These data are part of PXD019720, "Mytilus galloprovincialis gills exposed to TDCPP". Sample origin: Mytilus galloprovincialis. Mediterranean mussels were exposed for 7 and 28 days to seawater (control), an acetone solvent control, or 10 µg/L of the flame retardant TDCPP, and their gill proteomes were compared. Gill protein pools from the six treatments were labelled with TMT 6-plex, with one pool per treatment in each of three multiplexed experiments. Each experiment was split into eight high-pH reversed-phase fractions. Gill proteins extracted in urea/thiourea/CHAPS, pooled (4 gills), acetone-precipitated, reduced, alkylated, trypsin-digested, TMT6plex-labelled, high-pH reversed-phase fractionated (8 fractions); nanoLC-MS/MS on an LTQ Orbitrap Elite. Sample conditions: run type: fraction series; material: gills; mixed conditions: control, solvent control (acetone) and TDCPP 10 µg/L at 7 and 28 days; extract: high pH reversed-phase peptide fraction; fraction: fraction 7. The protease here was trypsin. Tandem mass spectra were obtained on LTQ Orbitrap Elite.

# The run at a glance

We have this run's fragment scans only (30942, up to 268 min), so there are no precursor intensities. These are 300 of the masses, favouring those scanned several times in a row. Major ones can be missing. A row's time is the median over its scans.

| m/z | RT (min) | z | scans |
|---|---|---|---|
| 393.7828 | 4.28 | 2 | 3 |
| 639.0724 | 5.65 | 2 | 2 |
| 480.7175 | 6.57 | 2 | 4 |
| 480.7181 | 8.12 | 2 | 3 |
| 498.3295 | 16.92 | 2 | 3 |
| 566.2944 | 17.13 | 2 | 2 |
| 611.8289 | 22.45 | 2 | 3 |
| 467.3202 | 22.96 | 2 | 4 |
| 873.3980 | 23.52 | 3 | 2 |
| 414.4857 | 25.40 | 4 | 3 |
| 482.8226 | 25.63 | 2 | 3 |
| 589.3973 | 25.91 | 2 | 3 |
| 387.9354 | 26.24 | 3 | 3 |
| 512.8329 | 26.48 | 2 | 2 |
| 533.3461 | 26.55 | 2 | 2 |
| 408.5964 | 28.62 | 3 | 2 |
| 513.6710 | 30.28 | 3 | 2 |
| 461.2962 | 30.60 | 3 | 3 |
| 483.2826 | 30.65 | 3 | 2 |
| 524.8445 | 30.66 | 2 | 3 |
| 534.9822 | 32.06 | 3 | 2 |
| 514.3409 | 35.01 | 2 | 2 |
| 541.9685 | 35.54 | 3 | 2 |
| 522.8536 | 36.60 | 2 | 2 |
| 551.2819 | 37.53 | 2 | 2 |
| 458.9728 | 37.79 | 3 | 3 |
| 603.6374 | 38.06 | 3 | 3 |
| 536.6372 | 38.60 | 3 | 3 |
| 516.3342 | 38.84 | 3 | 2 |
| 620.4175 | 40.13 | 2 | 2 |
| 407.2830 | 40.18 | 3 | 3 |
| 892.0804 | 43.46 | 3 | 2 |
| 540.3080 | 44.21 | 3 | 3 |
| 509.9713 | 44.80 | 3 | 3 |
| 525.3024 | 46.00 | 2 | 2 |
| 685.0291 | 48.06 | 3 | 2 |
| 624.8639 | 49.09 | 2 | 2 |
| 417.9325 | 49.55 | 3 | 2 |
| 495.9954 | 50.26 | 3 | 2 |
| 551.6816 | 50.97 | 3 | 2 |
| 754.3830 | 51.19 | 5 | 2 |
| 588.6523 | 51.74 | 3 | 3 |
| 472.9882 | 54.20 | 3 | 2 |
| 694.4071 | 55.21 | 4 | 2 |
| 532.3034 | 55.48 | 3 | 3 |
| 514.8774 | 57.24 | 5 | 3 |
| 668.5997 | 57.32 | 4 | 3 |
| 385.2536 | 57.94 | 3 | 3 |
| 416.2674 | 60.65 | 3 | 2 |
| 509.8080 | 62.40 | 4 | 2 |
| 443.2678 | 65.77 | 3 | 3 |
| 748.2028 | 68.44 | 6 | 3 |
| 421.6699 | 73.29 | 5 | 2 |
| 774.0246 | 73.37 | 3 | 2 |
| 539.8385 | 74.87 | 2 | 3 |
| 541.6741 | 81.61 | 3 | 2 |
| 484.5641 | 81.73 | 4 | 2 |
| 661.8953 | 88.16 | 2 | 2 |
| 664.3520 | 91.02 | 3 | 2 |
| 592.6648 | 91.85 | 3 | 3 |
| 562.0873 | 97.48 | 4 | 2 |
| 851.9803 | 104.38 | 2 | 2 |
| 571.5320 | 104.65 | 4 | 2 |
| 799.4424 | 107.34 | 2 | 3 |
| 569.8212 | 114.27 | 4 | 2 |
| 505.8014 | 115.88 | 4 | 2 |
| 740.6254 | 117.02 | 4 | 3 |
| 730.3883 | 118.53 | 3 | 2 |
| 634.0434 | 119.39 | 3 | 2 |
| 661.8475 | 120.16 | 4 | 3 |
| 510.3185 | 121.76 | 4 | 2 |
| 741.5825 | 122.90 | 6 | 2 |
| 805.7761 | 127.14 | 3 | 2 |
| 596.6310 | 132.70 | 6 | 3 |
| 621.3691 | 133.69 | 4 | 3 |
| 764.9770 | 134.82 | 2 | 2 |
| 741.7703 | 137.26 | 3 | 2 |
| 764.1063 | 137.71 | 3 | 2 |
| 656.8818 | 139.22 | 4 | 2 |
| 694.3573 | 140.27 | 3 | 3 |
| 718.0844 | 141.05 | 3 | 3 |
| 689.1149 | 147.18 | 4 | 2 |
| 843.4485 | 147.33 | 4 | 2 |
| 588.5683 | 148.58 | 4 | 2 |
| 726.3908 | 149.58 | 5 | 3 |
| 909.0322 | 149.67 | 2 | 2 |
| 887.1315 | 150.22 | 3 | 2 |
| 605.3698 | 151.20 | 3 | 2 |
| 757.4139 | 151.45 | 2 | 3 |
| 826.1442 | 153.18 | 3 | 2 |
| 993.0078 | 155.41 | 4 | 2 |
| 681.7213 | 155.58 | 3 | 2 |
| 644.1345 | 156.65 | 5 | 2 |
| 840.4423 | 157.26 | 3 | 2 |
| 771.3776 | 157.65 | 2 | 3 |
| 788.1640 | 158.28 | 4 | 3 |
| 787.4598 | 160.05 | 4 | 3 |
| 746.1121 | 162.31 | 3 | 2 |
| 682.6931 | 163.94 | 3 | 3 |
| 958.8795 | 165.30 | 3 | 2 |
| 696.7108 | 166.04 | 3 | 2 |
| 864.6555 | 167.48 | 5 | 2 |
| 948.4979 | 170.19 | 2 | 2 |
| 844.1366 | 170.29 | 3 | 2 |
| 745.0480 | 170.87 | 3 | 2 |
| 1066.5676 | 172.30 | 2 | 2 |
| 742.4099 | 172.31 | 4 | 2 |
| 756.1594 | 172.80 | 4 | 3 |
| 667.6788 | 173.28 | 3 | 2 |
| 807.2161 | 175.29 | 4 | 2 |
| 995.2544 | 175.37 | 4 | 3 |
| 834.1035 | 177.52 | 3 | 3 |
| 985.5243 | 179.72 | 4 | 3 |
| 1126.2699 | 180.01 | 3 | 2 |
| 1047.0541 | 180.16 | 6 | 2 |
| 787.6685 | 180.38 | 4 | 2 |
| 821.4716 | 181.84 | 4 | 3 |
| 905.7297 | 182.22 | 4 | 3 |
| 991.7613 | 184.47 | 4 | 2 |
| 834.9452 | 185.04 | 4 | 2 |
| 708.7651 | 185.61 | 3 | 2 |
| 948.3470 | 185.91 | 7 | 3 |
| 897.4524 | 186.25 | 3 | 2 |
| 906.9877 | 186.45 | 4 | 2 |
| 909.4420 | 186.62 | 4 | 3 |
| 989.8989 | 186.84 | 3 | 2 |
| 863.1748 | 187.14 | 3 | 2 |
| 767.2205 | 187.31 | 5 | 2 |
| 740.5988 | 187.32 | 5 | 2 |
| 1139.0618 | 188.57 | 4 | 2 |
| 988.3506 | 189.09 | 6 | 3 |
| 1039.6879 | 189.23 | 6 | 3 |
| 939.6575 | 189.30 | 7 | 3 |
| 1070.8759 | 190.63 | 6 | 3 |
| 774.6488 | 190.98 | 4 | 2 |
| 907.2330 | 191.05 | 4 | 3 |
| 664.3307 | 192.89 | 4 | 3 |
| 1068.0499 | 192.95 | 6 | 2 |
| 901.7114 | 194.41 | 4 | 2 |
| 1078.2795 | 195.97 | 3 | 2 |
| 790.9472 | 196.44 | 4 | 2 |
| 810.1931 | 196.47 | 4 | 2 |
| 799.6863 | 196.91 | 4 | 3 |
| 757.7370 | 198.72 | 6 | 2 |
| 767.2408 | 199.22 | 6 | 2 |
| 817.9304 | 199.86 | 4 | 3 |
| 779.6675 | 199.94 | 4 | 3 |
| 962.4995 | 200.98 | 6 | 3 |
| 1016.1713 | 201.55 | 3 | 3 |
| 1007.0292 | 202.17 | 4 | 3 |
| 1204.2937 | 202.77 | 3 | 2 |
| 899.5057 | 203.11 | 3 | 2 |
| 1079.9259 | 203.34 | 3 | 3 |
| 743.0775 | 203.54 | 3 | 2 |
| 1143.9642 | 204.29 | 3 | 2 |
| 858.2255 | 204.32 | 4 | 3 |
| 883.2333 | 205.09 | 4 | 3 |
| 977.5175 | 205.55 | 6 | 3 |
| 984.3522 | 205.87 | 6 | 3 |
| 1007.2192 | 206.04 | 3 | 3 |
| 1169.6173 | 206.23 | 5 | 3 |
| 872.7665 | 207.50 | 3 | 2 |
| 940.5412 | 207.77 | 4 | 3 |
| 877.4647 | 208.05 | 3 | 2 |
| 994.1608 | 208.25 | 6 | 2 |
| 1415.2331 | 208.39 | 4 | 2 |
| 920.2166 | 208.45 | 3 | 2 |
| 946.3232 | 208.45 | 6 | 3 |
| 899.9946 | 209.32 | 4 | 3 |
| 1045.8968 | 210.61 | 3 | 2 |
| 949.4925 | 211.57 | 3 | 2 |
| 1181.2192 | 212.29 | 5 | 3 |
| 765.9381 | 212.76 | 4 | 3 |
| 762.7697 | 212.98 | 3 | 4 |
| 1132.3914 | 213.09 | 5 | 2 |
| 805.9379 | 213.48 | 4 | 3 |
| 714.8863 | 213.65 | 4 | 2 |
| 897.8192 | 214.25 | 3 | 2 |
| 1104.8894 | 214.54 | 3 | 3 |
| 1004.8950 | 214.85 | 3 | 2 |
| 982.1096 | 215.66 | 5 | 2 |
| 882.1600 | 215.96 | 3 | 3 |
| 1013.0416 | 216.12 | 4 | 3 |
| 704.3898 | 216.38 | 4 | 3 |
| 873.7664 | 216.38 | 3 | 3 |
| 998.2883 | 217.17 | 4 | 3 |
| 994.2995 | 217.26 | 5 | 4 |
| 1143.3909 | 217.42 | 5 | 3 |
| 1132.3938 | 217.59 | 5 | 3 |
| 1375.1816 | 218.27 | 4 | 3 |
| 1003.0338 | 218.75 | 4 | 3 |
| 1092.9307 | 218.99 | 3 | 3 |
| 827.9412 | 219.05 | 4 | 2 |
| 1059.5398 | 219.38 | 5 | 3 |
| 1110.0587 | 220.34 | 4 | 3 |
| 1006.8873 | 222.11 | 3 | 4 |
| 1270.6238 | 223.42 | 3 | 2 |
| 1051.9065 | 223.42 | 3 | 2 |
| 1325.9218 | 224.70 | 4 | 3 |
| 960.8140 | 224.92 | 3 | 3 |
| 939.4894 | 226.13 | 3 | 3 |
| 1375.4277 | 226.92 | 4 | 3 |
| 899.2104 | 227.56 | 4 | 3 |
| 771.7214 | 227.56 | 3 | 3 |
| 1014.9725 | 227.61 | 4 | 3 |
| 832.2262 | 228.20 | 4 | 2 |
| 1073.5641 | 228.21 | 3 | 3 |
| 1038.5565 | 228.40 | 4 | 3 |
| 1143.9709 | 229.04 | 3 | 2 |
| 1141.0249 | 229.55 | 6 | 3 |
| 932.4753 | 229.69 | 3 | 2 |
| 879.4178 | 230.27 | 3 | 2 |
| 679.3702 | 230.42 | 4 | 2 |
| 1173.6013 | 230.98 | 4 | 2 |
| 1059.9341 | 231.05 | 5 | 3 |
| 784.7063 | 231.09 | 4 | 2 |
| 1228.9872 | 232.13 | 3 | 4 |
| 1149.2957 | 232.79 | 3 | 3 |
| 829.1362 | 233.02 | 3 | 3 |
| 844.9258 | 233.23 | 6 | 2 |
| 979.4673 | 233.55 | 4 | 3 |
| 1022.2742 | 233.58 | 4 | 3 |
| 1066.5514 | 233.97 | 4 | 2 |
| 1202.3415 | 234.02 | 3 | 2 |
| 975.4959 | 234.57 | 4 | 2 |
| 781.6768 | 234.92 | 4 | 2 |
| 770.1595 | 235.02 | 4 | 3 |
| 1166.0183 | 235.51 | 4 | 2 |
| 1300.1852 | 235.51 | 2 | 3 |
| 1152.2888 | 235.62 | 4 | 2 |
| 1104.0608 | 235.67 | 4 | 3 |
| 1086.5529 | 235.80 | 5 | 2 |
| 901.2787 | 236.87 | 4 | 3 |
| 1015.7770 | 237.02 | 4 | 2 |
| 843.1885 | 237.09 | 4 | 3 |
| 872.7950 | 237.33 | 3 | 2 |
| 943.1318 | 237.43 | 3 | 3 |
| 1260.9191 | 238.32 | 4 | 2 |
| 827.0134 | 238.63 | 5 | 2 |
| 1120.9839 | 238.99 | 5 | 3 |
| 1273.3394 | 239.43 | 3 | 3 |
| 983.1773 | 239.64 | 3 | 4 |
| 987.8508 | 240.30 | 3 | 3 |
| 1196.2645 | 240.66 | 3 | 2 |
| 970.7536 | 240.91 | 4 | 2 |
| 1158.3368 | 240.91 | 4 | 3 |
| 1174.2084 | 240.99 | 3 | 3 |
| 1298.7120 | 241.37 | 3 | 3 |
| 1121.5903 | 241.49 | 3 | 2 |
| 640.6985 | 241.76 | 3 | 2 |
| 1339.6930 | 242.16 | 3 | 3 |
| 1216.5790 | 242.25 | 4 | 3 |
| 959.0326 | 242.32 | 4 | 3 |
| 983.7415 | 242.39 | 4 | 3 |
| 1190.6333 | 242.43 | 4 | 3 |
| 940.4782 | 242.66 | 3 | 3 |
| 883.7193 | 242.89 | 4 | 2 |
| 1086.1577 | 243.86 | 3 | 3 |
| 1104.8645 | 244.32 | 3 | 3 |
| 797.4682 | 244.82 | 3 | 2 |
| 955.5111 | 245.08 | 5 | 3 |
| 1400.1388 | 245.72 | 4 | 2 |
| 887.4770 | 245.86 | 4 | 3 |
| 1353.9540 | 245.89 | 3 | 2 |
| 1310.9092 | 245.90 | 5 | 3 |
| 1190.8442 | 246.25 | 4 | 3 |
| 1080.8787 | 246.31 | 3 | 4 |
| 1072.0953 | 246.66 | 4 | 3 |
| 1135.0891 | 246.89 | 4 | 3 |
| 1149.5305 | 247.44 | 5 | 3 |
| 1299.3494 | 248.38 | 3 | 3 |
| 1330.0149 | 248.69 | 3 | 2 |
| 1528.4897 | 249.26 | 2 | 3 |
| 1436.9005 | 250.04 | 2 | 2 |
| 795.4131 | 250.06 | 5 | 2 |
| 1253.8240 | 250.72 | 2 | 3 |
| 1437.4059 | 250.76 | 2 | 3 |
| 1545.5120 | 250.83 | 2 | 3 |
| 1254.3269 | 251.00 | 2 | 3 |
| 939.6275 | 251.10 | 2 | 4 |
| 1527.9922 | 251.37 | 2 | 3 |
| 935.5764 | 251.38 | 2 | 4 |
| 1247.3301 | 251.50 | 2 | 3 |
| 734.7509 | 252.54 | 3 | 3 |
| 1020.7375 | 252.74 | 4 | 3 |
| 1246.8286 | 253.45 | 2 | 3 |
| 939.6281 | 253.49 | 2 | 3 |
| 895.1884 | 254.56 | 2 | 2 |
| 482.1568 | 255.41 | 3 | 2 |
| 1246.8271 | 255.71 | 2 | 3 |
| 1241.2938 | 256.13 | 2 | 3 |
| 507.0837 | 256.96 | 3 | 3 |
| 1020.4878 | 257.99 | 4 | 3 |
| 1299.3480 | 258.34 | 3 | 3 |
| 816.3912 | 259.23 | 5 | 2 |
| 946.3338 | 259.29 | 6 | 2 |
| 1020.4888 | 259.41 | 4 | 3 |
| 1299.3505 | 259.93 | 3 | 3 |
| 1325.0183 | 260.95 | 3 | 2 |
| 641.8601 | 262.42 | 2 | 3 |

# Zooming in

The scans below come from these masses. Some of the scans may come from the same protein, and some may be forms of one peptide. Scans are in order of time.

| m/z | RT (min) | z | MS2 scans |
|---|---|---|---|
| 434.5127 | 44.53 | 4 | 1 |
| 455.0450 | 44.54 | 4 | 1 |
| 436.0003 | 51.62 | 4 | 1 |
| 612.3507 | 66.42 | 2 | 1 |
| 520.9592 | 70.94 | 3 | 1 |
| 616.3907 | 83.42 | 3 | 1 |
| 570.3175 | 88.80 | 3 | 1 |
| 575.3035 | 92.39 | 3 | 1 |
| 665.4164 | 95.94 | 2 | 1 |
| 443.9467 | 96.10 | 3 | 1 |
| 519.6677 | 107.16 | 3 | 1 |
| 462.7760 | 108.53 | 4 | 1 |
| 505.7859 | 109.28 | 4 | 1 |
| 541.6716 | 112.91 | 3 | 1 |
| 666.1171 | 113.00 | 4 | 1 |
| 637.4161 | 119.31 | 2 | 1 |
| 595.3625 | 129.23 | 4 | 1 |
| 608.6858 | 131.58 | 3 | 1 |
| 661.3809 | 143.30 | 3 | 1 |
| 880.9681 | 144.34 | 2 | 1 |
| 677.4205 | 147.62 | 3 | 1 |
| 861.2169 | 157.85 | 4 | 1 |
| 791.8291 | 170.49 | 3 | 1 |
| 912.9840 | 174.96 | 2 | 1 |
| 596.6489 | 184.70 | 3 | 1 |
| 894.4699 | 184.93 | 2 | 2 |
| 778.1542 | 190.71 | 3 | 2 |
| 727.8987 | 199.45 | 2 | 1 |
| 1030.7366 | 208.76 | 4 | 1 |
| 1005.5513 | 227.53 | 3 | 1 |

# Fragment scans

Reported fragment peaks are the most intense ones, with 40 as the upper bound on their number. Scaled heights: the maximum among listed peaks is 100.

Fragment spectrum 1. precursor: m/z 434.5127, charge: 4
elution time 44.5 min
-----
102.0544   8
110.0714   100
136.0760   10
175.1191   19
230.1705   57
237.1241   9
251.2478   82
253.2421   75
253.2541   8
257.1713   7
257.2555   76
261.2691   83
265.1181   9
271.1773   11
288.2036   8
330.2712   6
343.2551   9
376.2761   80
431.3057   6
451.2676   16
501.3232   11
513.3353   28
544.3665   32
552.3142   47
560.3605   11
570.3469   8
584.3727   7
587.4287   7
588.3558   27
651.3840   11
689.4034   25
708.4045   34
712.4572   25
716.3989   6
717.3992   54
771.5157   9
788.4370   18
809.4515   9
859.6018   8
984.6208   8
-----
Candidate peptides:
* (+229.16)-K(+229.16)TTHTGVTYIR - 99%
Protein: Short-chain collagen C4-like (MGAL_10B066471, A0A8B6GUH0)
Peak identities: [(175.12, "y1"), (288.20, "y2"), (451.27, "y3"), (552.31, "y4"), (651.38, "y5"), (708.40, "y6"), (809.45, "y7"), (587.43, "b1"), (271.18, "y2-NH3"), (771.52, "b3-H2O"), (110.07, "imm. H"), (136.08, "imm. Y"), (230.17, "intact tag")]
Another precursor seems to contribute: (+229.16)-LTGSEAHK(+229.16), 3+, precursor 434.26. Ions: y1 376.28, b3 501.32, y2 513.34, y3 584.37, b4 588.36, b5 717.40, b6 788.44

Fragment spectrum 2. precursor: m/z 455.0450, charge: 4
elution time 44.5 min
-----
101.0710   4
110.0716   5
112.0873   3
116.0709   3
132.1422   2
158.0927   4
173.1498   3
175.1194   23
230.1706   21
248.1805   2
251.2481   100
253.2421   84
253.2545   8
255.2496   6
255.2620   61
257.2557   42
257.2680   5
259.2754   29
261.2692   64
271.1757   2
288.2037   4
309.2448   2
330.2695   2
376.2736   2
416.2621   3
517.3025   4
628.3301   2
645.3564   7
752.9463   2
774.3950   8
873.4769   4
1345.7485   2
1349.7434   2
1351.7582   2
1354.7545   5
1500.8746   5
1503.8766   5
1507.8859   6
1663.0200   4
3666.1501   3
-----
Candidate peptides:
* (+229.16)-K(+229.16)K(+229.16)VEQTQLR - 90%
Protein: Cilia- and flagella-associated protein 45 (MGAL_10B036346, A0A8B6EZW6)
Peak identities: [(175.12, "y1"), (288.20, "y2"), (416.26, "y3"), (517.30, "y4"), (645.36, "y5"), (774.40, "y6"), (873.48, "y7"), (158.09, "y1-NH3"), (271.18, "y2-NH3"), (628.33, "y5-NH3"), (101.07, "imm. Q"), (112.09, "imm. R-NH3"), (230.17, "intact tag")]

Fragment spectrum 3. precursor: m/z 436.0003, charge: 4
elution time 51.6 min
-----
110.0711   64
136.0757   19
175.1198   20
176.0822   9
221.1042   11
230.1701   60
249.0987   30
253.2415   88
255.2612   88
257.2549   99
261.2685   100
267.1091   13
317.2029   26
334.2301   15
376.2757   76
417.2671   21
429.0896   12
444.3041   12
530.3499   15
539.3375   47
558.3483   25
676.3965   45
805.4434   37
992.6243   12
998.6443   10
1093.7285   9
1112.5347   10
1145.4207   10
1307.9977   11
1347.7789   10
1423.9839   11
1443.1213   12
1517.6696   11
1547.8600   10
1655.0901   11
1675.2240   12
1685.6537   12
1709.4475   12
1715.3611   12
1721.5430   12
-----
Candidate peptides:
* (+229.16)-SQIIQHEHYK(+229.16) - 95%
Protein: Titin (MGAL_10B059352, A0A8B6G036)
Peak identities: [(376.28, "y1"), (539.34, "y2"), (676.40, "y3"), (805.44, "y4"), (317.20, "b1"), (558.35, "b3"), (417.27, "a2"), (530.35, "a3"), (110.07, "imm. H"), (136.08, "imm. Y"), (230.17, "intact tag")]

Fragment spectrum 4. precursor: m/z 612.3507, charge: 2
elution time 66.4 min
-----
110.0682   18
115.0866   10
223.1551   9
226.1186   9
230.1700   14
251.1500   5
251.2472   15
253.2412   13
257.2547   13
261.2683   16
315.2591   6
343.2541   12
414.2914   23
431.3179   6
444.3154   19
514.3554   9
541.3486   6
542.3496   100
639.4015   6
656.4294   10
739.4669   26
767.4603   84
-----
Candidate peptides:
* (+229.16)-IAQPQHIST - 95%
Protein: Cilia- and flagella-associated protein 45 (MGAL_10B036346, A0A8B6EZW6)
Peak identities: [(343.25, "b1"), (414.29, "b2"), (542.35, "b3"), (639.40, "b4"), (767.46, "b5"), (315.26, "a1"), (514.36, "a3"), (739.47, "a5"), (223.16, "HI-CO internal"), (226.12, "QP internal"), (251.15, "HI internal"), (230.17, "intact tag")]

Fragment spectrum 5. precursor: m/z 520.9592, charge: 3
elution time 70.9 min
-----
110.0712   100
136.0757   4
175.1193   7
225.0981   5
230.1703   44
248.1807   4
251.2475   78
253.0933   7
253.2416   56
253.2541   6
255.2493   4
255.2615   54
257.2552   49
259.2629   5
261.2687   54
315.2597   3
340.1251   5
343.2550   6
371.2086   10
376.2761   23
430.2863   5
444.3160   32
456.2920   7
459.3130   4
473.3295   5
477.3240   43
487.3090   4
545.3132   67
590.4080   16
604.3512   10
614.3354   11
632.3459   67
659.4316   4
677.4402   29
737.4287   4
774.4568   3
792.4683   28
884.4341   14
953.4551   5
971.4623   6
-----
Candidate peptides:
* (+229.16)-LSDSHDSLTK(+229.16) - 99%
Protein: DUF4795 domain-containing protein (MGAL_10B048926, A0A8B6G5Q9)
Peak identities: [(376.28, "y1"), (477.32, "y2"), (590.41, "y3"), (677.44, "y4"), (792.47, "y5"), (343.26, "b1"), (430.29, "b2"), (545.31, "b3"), (632.35, "b4"), (884.43, "b6"), (971.46, "b7"), (459.31, "y2-H2O"), (659.43, "y4-H2O"), (774.46, "y5-H2O"), (614.34, "b4-H2O"), (953.46, "b7-H2O"), (315.26, "a1"), (604.35, "a4"), (225.10, "SH internal"), (253.09, "HD internal"), (340.13, "DSH internal"), (110.07, "imm. H"), (230.17, "intact tag")]

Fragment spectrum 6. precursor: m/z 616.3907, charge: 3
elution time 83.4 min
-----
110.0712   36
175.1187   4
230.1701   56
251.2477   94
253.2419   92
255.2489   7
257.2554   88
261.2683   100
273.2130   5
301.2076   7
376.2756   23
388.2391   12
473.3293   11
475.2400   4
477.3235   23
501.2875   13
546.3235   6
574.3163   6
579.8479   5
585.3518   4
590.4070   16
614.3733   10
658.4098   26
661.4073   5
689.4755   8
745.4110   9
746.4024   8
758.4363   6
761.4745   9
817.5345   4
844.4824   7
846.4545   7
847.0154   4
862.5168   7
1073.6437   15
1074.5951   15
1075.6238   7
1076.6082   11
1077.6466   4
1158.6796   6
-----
Candidate peptides:
* (+229.16)-NK(+229.16)ETVQVITK(+229.16) - 90%
Protein: Cilia- and flagella-associated protein 45 (MGAL_10B036346, A0A8B6EZW6)
Peak identities: [(376.28, "y1"), (477.32, "y2"), (590.41, "y3"), (689.48, "y4"), (817.53, "y5"), (1158.68, "b6"), (579.85, "b6 2+"), (230.17, "intact tag")]

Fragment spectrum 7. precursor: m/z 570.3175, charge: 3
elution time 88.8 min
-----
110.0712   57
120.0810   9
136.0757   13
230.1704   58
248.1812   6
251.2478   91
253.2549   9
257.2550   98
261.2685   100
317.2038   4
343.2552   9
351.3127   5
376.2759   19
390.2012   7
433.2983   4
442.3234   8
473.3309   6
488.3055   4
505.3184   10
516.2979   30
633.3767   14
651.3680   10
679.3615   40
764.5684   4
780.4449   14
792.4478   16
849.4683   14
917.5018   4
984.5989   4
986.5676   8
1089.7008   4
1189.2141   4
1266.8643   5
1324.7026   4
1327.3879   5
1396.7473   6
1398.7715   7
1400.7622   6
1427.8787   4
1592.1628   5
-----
Candidate peptides:
* (+229.16)-SQAYLHFQEK(+229.16) - 98%
Protein: Titin (MGAL_10B059352, A0A8B6G036)
Peak identities: [(376.28, "y1"), (505.32, "y2"), (633.38, "y3"), (780.44, "y4"), (917.50, "y5"), (317.20, "b1"), (516.30, "b3"), (679.36, "b4"), (792.45, "b5"), (488.31, "a3"), (651.37, "a4"), (110.07, "imm. H"), (120.08, "imm. F"), (136.08, "imm. Y"), (230.17, "intact tag")]

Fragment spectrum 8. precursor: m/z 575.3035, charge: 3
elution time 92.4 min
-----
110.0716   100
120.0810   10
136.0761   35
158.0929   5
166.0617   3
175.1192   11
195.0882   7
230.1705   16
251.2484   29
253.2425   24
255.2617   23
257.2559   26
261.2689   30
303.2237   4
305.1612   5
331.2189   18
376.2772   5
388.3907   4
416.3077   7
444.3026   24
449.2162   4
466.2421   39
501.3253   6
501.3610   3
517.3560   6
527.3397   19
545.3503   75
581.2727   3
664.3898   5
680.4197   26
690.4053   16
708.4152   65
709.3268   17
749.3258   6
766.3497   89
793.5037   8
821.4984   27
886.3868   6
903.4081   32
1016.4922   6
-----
Candidate peptides:
* (+229.16)-TITYLHGGADSGFR - 99%
Protein: Actin-modulator (MGAL_10B052904, A0A8B6HHG6)
Peak identities: [(175.12, "y1"), (466.24, "y4"), (581.27, "y5"), (709.33, "y7"), (766.35, "y8"), (903.41, "y9"), (1016.49, "y10"), (331.22, "b1"), (444.30, "b2"), (545.35, "b3"), (708.42, "b4"), (821.50, "b5"), (158.09, "y1-NH3"), (305.16, "y2-NH3"), (449.22, "y4-NH3"), (749.33, "y8-NH3"), (886.39, "y9-NH3"), (527.34, "b3-H2O"), (690.41, "b4-H2O"), (303.22, "a1"), (416.31, "a2"), (517.36, "a3"), (680.42, "a4"), (793.50, "a5"), (195.09, "HG internal"), (110.07, "imm. H"), (120.08, "imm. F"), (136.08, "imm. Y"), (230.17, "intact tag")]

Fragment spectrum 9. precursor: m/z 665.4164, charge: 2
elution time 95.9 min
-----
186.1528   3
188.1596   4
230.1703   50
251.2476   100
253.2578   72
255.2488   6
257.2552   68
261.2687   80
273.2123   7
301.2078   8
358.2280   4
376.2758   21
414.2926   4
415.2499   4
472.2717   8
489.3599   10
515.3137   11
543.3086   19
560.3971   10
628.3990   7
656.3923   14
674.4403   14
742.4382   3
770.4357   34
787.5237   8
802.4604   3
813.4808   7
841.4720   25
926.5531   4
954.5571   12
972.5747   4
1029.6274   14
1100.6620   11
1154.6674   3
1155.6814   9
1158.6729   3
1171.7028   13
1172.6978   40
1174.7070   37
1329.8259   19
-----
Candidate peptides:
* (+229.16)-AGGGALNALK(+229.16) - 99%
Protein: Tropomyosin (MGAL_10B038529, A0A8B6F9E9)
Peak identities: [(376.28, "y1"), (489.36, "y2"), (560.40, "y3"), (674.44, "y4"), (787.52, "y5"), (1029.63, "y9"), (515.31, "y9 2+"), (301.21, "b1"), (358.23, "b2"), (415.25, "b3"), (472.27, "b4"), (543.31, "b5"), (656.39, "b6"), (770.44, "b7"), (841.47, "b8"), (954.56, "b9"), (273.21, "a1"), (628.40, "a6"), (742.44, "a7"), (813.48, "a8"), (1329.83, "prec"), (230.17, "intact tag")]

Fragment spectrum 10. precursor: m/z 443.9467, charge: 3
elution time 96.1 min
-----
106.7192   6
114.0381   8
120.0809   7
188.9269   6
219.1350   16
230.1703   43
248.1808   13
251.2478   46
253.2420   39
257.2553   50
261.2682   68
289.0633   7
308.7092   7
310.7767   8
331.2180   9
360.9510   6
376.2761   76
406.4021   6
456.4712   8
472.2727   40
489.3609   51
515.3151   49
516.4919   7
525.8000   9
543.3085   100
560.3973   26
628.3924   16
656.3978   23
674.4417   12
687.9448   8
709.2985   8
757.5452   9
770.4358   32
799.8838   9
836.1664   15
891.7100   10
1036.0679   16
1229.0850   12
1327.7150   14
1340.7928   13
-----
Same neutral mass as scan 9, in a different charge state and at about the same time. The peaks in common include that scan's b5, b6, b7, y1, y2, y3, y4 and y9 2+.
Candidate peptides:
* (+229.16)-AGGGALNALK(+229.16) - 99%
Protein: Tropomyosin (MGAL_10B038529, A0A8B6F9E9)
Peak identities: [(376.28, "y1"), (489.36, "y2"), (560.40, "y3"), (674.44, "y4"), (515.32, "y9 2+"), (472.27, "b4"), (543.31, "b5"), (656.40, "b6"), (770.44, "b7"), (230.17, "intact tag")]

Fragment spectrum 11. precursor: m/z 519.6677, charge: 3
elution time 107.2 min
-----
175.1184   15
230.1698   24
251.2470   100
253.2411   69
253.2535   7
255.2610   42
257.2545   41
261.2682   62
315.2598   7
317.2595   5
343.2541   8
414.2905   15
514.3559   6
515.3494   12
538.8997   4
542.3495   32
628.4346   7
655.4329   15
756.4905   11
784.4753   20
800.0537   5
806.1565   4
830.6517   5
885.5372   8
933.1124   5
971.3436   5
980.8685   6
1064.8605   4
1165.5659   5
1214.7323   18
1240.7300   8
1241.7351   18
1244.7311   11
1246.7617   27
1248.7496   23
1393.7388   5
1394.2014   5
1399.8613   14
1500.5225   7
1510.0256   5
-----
Candidate peptides:
* (+229.16)-LAQLEQIK(+229.16)R - 99%
Protein: Cilia- and flagella-associated protein 45 (MGAL_10B036346, A0A8B6EZW6)
Peak identities: [(175.12, "y1"), (1214.73, "y8"), (343.25, "b1"), (414.29, "b2"), (542.35, "b3"), (655.43, "b4"), (784.48, "b5"), (515.35, "y2-NH3"), (628.43, "y3-NH3"), (756.49, "y4-NH3"), (885.54, "y5-NH3"), (315.26, "a1"), (514.36, "a3"), (230.17, "intact tag")]

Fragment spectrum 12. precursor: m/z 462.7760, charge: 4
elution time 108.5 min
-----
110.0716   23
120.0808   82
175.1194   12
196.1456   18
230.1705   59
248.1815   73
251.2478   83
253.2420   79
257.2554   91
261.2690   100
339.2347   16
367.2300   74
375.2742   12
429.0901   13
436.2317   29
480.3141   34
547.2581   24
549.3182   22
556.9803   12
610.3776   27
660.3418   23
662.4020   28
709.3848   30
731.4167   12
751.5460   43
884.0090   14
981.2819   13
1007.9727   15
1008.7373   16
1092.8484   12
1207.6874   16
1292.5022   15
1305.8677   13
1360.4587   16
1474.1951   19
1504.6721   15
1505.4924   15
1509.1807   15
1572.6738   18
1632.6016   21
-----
Candidate peptides: unassigned

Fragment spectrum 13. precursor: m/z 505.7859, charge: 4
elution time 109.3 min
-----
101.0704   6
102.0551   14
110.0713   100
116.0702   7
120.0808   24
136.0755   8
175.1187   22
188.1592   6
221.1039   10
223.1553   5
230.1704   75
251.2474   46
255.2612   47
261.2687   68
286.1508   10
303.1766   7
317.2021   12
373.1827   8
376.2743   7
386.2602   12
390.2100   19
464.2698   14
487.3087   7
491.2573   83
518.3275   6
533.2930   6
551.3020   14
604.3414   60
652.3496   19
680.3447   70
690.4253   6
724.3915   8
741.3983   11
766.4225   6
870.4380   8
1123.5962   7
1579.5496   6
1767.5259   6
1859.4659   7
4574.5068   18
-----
Candidate peptides:
* (+229.16)-SFSEIK(+229.16)EHLTSQR - 99%
Protein: Uncharacterized protein (MGAL_10B005902, A0A8B6GYD3)
Peak identities: [(175.12, "y1"), (303.18, "y2"), (390.21, "y3"), (491.26, "y4"), (604.34, "y5"), (741.40, "y6"), (870.44, "y7"), (317.20, "b1"), (464.27, "b2"), (551.30, "b3"), (680.34, "b4"), (286.15, "y2-NH3"), (373.18, "y3-NH3"), (533.29, "b3-H2O"), (652.35, "a4"), (487.31, "K(+229.16)E internal"), (101.07, "imm. Q"), (102.06, "imm. E"), (110.07, "imm. H"), (120.08, "imm. F"), (230.17, "intact tag")]

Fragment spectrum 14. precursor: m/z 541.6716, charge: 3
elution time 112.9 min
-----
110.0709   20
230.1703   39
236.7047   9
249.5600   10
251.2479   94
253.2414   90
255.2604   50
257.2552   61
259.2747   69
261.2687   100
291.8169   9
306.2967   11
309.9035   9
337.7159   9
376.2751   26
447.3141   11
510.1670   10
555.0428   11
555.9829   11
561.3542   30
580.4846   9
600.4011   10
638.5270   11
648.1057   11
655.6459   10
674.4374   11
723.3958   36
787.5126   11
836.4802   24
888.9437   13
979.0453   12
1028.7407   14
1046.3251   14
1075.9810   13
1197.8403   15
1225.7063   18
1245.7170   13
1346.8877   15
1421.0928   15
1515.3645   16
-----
Candidate peptides:
* (+229.16)-HLNELILNAK(+229.16) - 99%
Protein: Cilia- and flagella-associated protein 45 (MGAL_10B036346, A0A8B6EZW6)
Peak identities: [(376.28, "y1"), (447.31, "y2"), (561.35, "y3"), (674.44, "y4"), (723.40, "b4"), (836.48, "b5"), (110.07, "imm. H"), (230.17, "intact tag")]

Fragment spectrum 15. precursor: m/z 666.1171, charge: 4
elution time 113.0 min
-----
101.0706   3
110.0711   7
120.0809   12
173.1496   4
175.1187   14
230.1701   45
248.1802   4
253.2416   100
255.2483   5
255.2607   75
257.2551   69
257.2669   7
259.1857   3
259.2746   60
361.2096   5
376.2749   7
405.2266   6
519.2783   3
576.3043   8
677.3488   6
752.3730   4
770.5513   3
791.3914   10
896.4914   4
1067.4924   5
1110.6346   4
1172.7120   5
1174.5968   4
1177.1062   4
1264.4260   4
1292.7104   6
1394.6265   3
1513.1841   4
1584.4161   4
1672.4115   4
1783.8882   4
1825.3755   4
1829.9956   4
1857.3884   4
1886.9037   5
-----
Candidate peptides:
* (+229.16)-MTGGTNFEQK(+229.16)K(+229.16)AFEMVR - 90%
Protein: Dyp-type peroxidase C-terminal domain-containing protein (MGAL_10B038734, A0A8B6GYJ9)
Peak identities: [(175.12, "y1"), (405.23, "y3"), (752.37, "y6"), (361.21, "b1"), (519.28, "b3"), (576.30, "b4"), (677.35, "b5"), (791.39, "b6"), (1067.49, "b8"), (101.07, "imm. Q"), (120.08, "imm. F"), (230.17, "intact tag")]

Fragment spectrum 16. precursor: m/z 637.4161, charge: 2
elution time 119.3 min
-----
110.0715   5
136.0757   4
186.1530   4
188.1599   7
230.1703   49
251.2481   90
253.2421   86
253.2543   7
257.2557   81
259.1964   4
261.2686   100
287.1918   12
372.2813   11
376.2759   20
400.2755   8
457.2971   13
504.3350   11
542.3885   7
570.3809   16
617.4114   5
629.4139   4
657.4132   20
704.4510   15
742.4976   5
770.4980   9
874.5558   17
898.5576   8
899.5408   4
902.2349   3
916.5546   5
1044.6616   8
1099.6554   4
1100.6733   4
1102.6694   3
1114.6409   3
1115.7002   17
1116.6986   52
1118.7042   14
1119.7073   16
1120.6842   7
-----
Candidate peptides:
* (+229.16)-GIGLSLQK(+229.16) - 75%
* (+229.16)-GLGLSLQK(+229.16) - 20%
The sequence fits with Ile and with Leu.
Protein: NAD(P)H oxidase (H2O2-forming) (MGAL_10B003361, A0A8B6EV54)
Peak identities (top candidate): [(376.28, "y1"), (504.34, "y2"), (704.45, "y4"), (874.56, "y6"), (287.19, "b1"), (400.28, "b2"), (457.30, "b3"), (570.38, "b4"), (657.41, "b5"), (770.50, "b6"), (898.56, "b7"), (259.20, "a1"), (372.28, "a2"), (542.39, "a4"), (629.41, "a5"), (742.50, "a6"), (230.17, "intact tag")]

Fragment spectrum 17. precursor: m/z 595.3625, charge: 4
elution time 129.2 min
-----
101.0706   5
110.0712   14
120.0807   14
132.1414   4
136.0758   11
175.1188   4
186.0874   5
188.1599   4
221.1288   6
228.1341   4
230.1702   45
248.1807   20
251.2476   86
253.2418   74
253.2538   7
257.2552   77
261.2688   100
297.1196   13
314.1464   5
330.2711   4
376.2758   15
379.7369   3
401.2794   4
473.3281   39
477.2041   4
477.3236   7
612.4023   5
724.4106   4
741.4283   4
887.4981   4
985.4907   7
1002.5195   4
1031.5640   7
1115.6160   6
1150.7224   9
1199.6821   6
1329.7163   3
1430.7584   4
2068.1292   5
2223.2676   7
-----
Candidate peptides:
* (+229.16)-K(+229.16)ITFTTLIDEERPK(+229.16) - 99%
Protein: PAN2 (A0A126Q9B5)
Peak identities: [(376.28, "y1"), (473.33, "y2"), (379.74, "y4 2+"), (887.50, "y5"), (1002.52, "y6"), (1115.62, "y7"), (401.28, "b3 2+"), (1150.72, "b6"), (612.40, "y3-NH3"), (741.43, "y4-NH3"), (985.49, "y6-NH3"), (120.08, "imm. F"), (230.17, "intact tag")]

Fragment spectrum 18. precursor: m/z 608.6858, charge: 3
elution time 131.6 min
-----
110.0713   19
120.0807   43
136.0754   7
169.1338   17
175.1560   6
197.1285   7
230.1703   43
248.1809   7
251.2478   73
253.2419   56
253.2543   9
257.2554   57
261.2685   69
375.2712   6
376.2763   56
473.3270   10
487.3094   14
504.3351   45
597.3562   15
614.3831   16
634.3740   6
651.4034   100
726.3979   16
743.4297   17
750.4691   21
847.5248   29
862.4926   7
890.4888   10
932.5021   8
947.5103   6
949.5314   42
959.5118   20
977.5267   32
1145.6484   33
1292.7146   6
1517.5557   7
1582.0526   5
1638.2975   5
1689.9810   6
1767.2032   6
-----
Candidate peptides:
* (+229.16)-RLDEFSPVFQK(+229.16) - 99%
Protein: Titin (MGAL_10B059352, A0A8B6G036)
Peak identities: [(376.28, "y1"), (504.34, "y2"), (651.40, "y3"), (750.47, "y4"), (847.52, "y5"), (614.38, "b3"), (743.43, "b4"), (890.49, "b5"), (977.53, "b6"), (487.31, "y2-NH3"), (634.37, "y3-NH3"), (597.36, "b3-NH3"), (726.40, "b4-NH3"), (959.51, "b6-H2O"), (949.53, "a6"), (169.13, "PV-CO internal"), (197.13, "PV internal"), (120.08, "imm. F"), (230.17, "intact tag")]

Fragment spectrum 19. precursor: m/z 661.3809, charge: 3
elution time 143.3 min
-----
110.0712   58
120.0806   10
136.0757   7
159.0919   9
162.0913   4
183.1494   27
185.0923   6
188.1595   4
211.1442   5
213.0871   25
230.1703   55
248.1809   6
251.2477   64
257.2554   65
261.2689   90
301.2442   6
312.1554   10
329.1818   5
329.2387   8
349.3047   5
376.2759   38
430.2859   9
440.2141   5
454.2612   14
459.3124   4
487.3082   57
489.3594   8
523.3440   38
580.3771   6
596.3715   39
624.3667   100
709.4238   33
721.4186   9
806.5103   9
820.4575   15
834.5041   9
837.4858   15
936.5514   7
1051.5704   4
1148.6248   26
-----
Candidate peptides:
* (+229.16)-VTGHPIPDVQWFK(+229.16) - 99%
Protein: Titin (MGAL_10B059352, A0A8B6G036)
Peak identities: [(376.28, "y1"), (523.34, "y2"), (709.42, "y3"), (837.49, "y4"), (936.55, "y5"), (1051.57, "y6"), (1148.62, "y7"), (329.24, "b1"), (430.29, "b2"), (487.31, "b3"), (624.37, "b4"), (721.42, "b5"), (834.50, "b6"), (820.46, "y4-NH3"), (301.24, "a1"), (459.31, "a3"), (596.37, "a4"), (806.51, "a6"), (183.15, "PI-CO internal"), (185.09, "PD-CO internal"), (211.14, "PI internal"), (213.09, "PD internal"), (312.16, "PDV internal"), (440.21, "PDVQ internal"), (110.07, "imm. H"), (120.08, "imm. F"), (159.09, "imm. W"), (230.17, "intact tag")]

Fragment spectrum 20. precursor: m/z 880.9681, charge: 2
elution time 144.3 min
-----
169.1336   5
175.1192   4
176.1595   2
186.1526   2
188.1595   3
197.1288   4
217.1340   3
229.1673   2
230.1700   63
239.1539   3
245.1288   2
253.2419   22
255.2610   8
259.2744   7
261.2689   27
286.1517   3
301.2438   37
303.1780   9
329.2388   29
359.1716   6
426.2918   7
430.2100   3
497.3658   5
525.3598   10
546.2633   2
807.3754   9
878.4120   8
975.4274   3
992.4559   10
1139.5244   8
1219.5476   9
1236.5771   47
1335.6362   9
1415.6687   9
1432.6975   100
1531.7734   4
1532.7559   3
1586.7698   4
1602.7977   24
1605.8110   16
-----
Candidate peptides:
* (+229.16)-VPVPFNAGGFGGEQR - 99%
Protein: Uncharacterized protein (MGAL_10B009064, A0A8B6CV55)
Peak identities: [(175.12, "y1"), (303.18, "y2"), (546.26, "y5"), (807.38, "y8"), (878.41, "y9"), (992.46, "y10"), (1139.52, "y11"), (1236.58, "y12"), (1335.64, "y13"), (1432.70, "y14"), (329.24, "b1"), (426.29, "b2"), (525.36, "b3"), (286.15, "y2-NH3"), (975.43, "y10-NH3"), (1219.55, "y12-NH3"), (1415.67, "y14-NH3"), (301.24, "a1"), (497.37, "a3"), (169.13, "PV-CO internal"), (197.13, "PV internal"), (217.13, "PF-CO internal"), (245.13, "PF internal"), (359.17, "PFN internal"), (430.21, "PFNA internal"), (230.17, "intact tag")]

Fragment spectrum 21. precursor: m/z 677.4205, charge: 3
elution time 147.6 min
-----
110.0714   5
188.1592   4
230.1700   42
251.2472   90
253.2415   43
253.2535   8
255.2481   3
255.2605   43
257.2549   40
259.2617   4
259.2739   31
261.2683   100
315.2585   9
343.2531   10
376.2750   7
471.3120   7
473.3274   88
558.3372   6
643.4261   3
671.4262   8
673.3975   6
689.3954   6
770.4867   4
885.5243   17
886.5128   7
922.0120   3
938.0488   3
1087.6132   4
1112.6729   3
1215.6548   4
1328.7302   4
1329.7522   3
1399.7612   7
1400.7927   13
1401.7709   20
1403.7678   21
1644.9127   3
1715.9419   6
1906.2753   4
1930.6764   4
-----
Candidate peptides:
* (+229.16)-LQSLVDK(+229.16)VTDPK(+229.16) - 99%
Protein: Dyp-type peroxidase C-terminal domain-containing protein (MGAL_10B038734, A0A8B6GYJ9)
Peak identities: [(376.28, "y1"), (473.33, "y2"), (689.40, "y4"), (343.25, "b1"), (471.31, "b2"), (558.34, "b3"), (671.43, "b4"), (770.49, "b5"), (885.52, "b6"), (315.26, "a1"), (230.17, "intact tag")]

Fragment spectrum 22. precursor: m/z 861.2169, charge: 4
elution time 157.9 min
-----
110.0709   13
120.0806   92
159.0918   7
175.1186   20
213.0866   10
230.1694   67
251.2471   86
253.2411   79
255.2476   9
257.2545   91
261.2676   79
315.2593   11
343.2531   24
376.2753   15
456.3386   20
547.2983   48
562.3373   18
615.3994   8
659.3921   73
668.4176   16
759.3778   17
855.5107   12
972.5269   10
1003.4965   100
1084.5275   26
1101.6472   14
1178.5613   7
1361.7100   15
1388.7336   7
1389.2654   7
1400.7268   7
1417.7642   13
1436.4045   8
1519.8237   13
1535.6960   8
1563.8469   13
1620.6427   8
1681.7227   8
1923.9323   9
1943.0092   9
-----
Candidate peptides:
* (+229.16)-LK(+229.16)EGTNTVFDC(+57.02)TVTGK(+229.16)PFPDVSWR - 90%
Protein: Titin (MGAL_10B059352, A0A8B6G036)
Peak identities: [(175.12, "y1"), (547.30, "y4"), (759.38, "y6"), (1003.50, "y8"), (1417.76, "y10"), (343.25, "b1"), (1101.65, "b6"), (315.26, "a1"), (615.40, "VTGK(+229.16) internal"), (120.08, "imm. F"), (159.09, "imm. W"), (230.17, "intact tag")]

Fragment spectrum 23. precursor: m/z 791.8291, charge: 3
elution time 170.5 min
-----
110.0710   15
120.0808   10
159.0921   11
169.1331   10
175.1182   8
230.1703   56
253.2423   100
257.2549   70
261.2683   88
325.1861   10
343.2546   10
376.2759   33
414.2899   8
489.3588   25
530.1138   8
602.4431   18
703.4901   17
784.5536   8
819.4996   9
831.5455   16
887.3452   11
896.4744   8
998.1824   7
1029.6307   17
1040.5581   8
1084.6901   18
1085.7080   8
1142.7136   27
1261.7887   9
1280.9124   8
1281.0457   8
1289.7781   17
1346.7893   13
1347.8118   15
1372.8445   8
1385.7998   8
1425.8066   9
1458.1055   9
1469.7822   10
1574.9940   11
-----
Candidate peptides:
* (+229.16)-IAK(+229.16)EEIFGPVQTLIK(+229.16) - 99%
Protein: Omega-crystallin (MGAL_10B070892, A0A8B6GTS1)
Peak identities: [(376.28, "y1"), (489.36, "y2"), (602.44, "y3"), (703.49, "y4"), (831.55, "y5"), (1084.69, "y8"), (343.25, "b1"), (414.29, "b2"), (1029.63, "b5"), (1142.71, "b6"), (1289.78, "b7"), (1261.79, "a7"), (325.19, "PVQ internal"), (120.08, "imm. F"), (230.17, "intact tag")]

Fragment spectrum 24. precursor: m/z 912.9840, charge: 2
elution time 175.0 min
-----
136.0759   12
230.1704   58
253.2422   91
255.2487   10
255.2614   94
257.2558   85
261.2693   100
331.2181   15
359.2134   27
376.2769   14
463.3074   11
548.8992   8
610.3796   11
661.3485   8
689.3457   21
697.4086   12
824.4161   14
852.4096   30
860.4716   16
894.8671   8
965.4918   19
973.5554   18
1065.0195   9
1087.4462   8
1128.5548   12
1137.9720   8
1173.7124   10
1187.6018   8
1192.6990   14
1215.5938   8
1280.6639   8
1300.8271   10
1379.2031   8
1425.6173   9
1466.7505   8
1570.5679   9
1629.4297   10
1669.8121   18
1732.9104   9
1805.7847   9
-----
Candidate peptides:
* (+229.16)-EWGSYLYSFSK(+229.16) - 99%
Protein: BSD domain-containing protein (MGAL_10B012331, A0A8B6DC02)
Peak identities: [(376.28, "y1"), (463.31, "y2"), (610.38, "y3"), (697.41, "y4"), (860.47, "y5"), (973.56, "y6"), (1280.66, "y9"), (1466.75, "y10"), (359.21, "b1"), (689.35, "b4"), (852.41, "b5"), (965.49, "b6"), (1128.55, "b7"), (1215.59, "b8"), (331.22, "a1"), (661.35, "a4"), (824.42, "a5"), (136.08, "imm. Y"), (230.17, "intact tag")]

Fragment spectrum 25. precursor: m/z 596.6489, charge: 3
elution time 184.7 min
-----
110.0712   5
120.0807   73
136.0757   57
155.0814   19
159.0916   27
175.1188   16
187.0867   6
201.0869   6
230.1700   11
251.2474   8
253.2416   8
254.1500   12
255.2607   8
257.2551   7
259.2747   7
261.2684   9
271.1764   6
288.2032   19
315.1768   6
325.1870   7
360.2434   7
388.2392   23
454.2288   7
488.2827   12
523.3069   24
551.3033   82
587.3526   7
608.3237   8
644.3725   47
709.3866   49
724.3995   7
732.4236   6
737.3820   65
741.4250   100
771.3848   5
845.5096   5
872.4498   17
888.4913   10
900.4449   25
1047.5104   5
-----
Candidate peptides:
* (+229.16)-GTYWYFPGVAELR - 99%
Protein: Dyp-type peroxidase C-terminal domain-containing protein (MGAL_10B038734, A0A8B6GYJ9)
Peak identities: [(175.12, "y1"), (288.20, "y2"), (488.28, "y4"), (587.35, "y5"), (644.37, "y6"), (741.43, "y7"), (888.49, "y8"), (388.24, "b2"), (551.30, "b3"), (737.38, "b4"), (900.44, "b5"), (1047.51, "b6"), (271.18, "y2-NH3"), (724.40, "y7-NH3"), (360.24, "a2"), (523.31, "a3"), (709.39, "a4"), (872.45, "a5"), (155.08, "PG internal"), (201.09, "AE internal"), (254.15, "PGV internal"), (325.19, "PGVA internal"), (454.23, "PGVAE internal"), (120.08, "imm. F"), (136.08, "imm. Y"), (159.09, "imm. W"), (230.17, "intact tag")]

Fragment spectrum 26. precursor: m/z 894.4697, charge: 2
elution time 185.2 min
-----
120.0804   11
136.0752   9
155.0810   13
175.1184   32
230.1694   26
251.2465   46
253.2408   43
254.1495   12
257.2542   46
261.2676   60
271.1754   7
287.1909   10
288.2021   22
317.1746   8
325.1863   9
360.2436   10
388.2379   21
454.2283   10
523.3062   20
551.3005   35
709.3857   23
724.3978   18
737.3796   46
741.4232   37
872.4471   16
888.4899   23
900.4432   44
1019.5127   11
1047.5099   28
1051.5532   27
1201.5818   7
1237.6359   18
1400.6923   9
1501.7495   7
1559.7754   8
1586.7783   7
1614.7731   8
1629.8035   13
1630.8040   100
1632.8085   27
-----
Same neutral mass as scan 25, in a different charge state. The peaks in common include scan 25's b3, b4, b5, b6, y1, y2, y7 and y8.
Candidate peptides:
* (+229.16)-GTYWYFPGVAELR - 99%
Protein: Dyp-type peroxidase C-terminal domain-containing protein (MGAL_10B038734, A0A8B6GYJ9)
Peak identities: [(175.12, "y1"), (288.20, "y2"), (741.42, "y7"), (888.49, "y8"), (1051.55, "y9"), (1237.64, "y10"), (1400.69, "y11"), (1501.75, "y12"), (287.19, "b1"), (388.24, "b2"), (551.30, "b3"), (737.38, "b4"), (900.44, "b5"), (1047.51, "b6"), (1201.58, "b8"), (271.18, "y2-NH3"), (724.40, "y7-NH3"), (360.24, "a2"), (523.31, "a3"), (709.39, "a4"), (872.45, "a5"), (1019.51, "a6"), (155.08, "PG internal"), (254.15, "PGV internal"), (325.19, "PGVA internal"), (454.23, "PGVAE internal"), (120.08, "imm. F"), (136.08, "imm. Y"), (230.17, "intact tag")]

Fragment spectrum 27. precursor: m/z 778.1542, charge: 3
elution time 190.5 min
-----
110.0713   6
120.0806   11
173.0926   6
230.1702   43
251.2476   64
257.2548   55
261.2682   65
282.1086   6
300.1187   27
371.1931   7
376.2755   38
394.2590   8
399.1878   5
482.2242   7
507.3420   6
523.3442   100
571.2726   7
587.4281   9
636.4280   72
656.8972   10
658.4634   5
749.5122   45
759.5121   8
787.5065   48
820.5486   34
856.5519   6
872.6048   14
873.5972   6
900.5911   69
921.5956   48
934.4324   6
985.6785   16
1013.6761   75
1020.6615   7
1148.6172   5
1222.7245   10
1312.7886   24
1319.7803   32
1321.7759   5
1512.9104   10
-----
Candidate peptides:
* (+229.16)-K(+229.16)AELLPSDVTALIFK(+229.16) - 99%
Protein: NAD(P)H oxidase (H2O2-forming) (MGAL_10B003361, A0A8B6EV54)
Peak identities: [(376.28, "y1"), (523.34, "y2"), (636.43, "y3"), (749.51, "y4"), (820.55, "y5"), (921.60, "y6"), (1020.66, "y7"), (1222.72, "y9"), (1319.78, "y10"), (587.43, "b1"), (658.46, "b2"), (787.51, "b3"), (394.26, "b3 2+"), (900.59, "b4"), (1013.68, "b5"), (507.34, "b5 2+"), (1312.79, "b8"), (656.90, "b8 2+"), (1512.91, "b10"), (759.51, "a3"), (985.68, "a5"), (173.09, "TA internal"), (282.11, "PSD-H2O internal"), (300.12, "PSD internal"), (399.19, "PSDV internal"), (571.27, "PSDVTA internal"), (120.08, "imm. F"), (230.17, "intact tag")]

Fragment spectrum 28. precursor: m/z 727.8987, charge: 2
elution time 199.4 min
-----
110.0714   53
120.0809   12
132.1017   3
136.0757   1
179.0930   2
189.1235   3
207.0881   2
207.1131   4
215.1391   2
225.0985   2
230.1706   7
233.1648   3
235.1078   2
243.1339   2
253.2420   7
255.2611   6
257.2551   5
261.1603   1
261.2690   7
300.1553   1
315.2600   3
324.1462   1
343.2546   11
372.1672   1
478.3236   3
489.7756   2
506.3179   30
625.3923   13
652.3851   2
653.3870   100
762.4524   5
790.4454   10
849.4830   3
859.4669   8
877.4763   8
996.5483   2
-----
Candidate peptides:
* (+229.16)-LYFHSFLEGL - 99%
Protein: Uncharacterized protein (MGAL_10B005902, A0A8B6GYD3)
Peak identities: [(132.10, "y1"), (189.12, "y2"), (343.25, "b1"), (506.32, "b2"), (653.39, "b3"), (790.45, "b4"), (877.48, "b5"), (300.16, "y3-H2O"), (859.47, "b5-H2O"), (315.26, "a1"), (478.32, "a2"), (625.39, "a3"), (762.45, "a4"), (849.48, "a5"), (207.09, "HS-H2O internal"), (207.11, "SF-CO internal"), (215.14, "LE-CO internal"), (225.10, "HS internal"), (233.16, "FL-CO internal"), (235.11, "SF internal"), (243.13, "LE internal"), (261.16, "FL internal"), (372.17, "FHS internal"), (110.07, "imm. H"), (120.08, "imm. F"), (136.08, "imm. Y"), (230.17, "intact tag")]

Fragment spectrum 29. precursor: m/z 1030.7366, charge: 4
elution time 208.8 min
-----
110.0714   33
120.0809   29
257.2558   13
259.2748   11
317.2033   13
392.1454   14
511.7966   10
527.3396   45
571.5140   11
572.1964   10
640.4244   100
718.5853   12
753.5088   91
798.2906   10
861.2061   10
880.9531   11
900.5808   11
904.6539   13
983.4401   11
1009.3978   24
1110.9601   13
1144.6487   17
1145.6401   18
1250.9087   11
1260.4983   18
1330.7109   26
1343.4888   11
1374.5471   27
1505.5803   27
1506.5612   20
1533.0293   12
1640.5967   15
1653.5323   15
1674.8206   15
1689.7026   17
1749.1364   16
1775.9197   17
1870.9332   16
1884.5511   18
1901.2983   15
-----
Candidate peptides:
* (+229.16)-SPLIIFEDADLDTAAYWAHAAIMNNHGQNC(+57.02)C(+57.02)AGSR isolated at M+1 - 90%
Protein: Omega-crystallin (MGAL_10B070892, A0A8B6GTS1)
Peak identities: [(1009.40, "y9"), (1260.50, "y11"), (1374.55, "y12"), (1505.58, "y13"), (1689.70, "y15"), (317.20, "b1"), (527.34, "b3"), (640.42, "b4"), (753.51, "b5"), (900.58, "b6"), (1144.65, "b8"), (1330.71, "b10"), (392.15, "FED internal"), (110.07, "imm. H"), (120.08, "imm. F")]

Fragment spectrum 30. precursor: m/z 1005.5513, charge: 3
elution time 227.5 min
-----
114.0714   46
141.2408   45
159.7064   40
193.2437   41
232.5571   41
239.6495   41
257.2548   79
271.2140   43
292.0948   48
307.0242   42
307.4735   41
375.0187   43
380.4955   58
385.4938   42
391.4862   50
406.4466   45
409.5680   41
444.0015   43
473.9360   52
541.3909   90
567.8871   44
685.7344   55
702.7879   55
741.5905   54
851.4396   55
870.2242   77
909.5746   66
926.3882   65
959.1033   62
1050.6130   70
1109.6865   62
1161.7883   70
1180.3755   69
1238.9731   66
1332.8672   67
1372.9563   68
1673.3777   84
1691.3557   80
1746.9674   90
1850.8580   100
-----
Candidate peptides: none found

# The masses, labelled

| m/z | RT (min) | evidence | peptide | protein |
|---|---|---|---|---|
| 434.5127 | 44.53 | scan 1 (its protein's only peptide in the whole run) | (+229.16)-K(+229.16)TTHTGVTYIR | Short-chain collagen C4-like (A0A8B6GUH0) (rests on one peptide) |
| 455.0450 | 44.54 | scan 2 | (+229.16)-K(+229.16)K(+229.16)VEQTQLR | Cilia- and flagella-associated protein 45 (A0A8B6EZW6) |
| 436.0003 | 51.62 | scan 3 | (+229.16)-SQIIQHEHYK(+229.16) | Titin (A0A8B6G036) |
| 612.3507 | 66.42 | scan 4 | (+229.16)-IAQPQHIST | Cilia- and flagella-associated protein 45 (A0A8B6EZW6) |
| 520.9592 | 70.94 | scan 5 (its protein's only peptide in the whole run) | (+229.16)-LSDSHDSLTK(+229.16) | DUF4795 domain-containing protein (A0A8B6G5Q9) (rests on one peptide) |
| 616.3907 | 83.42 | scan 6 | (+229.16)-NK(+229.16)ETVQVITK(+229.16) | Cilia- and flagella-associated protein 45 (A0A8B6EZW6) |
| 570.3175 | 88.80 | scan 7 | (+229.16)-SQAYLHFQEK(+229.16) | Titin (A0A8B6G036) |
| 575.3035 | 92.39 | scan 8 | (+229.16)-TITYLHGGADSGFR | Actin-modulator (A0A8B6HHG6) |
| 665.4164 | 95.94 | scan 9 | (+229.16)-AGGGALNALK(+229.16) | Tropomyosin (A0A8B6F9E9) |
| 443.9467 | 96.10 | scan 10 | (+229.16)-AGGGALNALK(+229.16) | Tropomyosin (A0A8B6F9E9) |
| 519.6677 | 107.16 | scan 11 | (+229.16)-LAQLEQIK(+229.16)R | Cilia- and flagella-associated protein 45 (A0A8B6EZW6) |
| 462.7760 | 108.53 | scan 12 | unknown | - |
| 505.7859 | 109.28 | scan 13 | (+229.16)-SFSEIK(+229.16)EHLTSQR | Uncharacterized protein (A0A8B6GYD3) |
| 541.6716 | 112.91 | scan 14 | (+229.16)-HLNELILNAK(+229.16) | Cilia- and flagella-associated protein 45 (A0A8B6EZW6) |
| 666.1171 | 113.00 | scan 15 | (+229.16)-MTGGTNFEQK(+229.16)K(+229.16)AFEMVR | Dyp-type peroxidase C-terminal domain-containing protein (A0A8B6GYJ9) |
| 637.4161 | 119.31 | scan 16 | (+229.16)-GIGLSLQK(+229.16) (I or L uncertain) | NAD(P)H oxidase (H2O2-forming) (A0A8B6EV54) |
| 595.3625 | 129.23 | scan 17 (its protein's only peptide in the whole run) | (+229.16)-K(+229.16)ITFTTLIDEERPK(+229.16) | PAN2 (A0A126Q9B5) (rests on one peptide) |
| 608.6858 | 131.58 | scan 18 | (+229.16)-RLDEFSPVFQK(+229.16) | Titin (A0A8B6G036) |
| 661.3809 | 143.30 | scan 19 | (+229.16)-VTGHPIPDVQWFK(+229.16) | Titin (A0A8B6G036) |
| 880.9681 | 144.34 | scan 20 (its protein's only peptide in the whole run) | (+229.16)-VPVPFNAGGFGGEQR | Uncharacterized protein (A0A8B6CV55) (rests on one peptide) |
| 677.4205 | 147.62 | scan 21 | (+229.16)-LQSLVDK(+229.16)VTDPK(+229.16) | Dyp-type peroxidase C-terminal domain-containing protein (A0A8B6GYJ9) |
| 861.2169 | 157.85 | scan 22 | (+229.16)-LK(+229.16)EGTNTVFDC(+57.02)TVTGK(+229.16)PFPDVSWR | Titin (A0A8B6G036) |
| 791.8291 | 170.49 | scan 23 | (+229.16)-IAK(+229.16)EEIFGPVQTLIK(+229.16) | Omega-crystallin (A0A8B6GTS1) |
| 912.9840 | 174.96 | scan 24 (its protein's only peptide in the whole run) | (+229.16)-EWGSYLYSFSK(+229.16) | BSD domain-containing protein (A0A8B6DC02) (rests on one peptide) |
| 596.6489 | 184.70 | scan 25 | (+229.16)-GTYWYFPGVAELR | Dyp-type peroxidase C-terminal domain-containing protein (A0A8B6GYJ9) |
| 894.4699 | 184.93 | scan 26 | (+229.16)-GTYWYFPGVAELR | Dyp-type peroxidase C-terminal domain-containing protein (A0A8B6GYJ9) |
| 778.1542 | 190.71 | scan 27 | (+229.16)-K(+229.16)AELLPSDVTALIFK(+229.16) | NAD(P)H oxidase (H2O2-forming) (A0A8B6EV54) |
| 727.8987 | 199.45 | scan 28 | (+229.16)-LYFHSFLEGL | Uncharacterized protein (A0A8B6GYD3) |
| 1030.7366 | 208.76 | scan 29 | (+229.16)-SPLIIFEDADLDTAAYWAHAAIMNNHGQNC(+57.02)C(+57.02)AGSR isolated at M+1 | Omega-crystallin (A0A8B6GTS1) |
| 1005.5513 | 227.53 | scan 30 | unknown | - |

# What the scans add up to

- Scans 2, 4, 6, 11 and 14: 5 peptides of Cilia- and flagella-associated protein 45 (MGAL_10B036346, A0A8B6EZW6). These scans cover residues 85-94, 135-143, 203-212, 314-322 and 552-560 of its 560 residues.
- Scans 3, 7, 18, 19 and 22: 5 peptides of Titin (MGAL_10B059352, A0A8B6G036). These scans cover residues 287-296, 458-467, 725-735, 1319-1331 and 2036-2059 of its 3567 residues.
- Scans 13 and 28: 2 peptides of Uncharacterized protein (MGAL_10B005902, A0A8B6GYD3). These scans cover residues 938-950 and 988-997 of its 997 residues.
- Scans 15, 21, 25 and 26: 3 peptides of Dyp-type peroxidase C-terminal domain-containing protein (MGAL_10B038734, A0A8B6GYJ9). These scans cover residues 117-128, 298-314 and 370-382 of its 385 residues.
- Scans 16 and 27: 2 peptides of NAD(P)H oxidase (H2O2-forming) (MGAL_10B003361, A0A8B6EV54). These scans cover residues 798-805 and 1224-1238 of its 1497 residues.
- Scans 23 and 29: 2 peptides of Omega-crystallin (MGAL_10B070892, A0A8B6GTS1). These scans cover residues 268-302 and 390-404 of its 495 residues.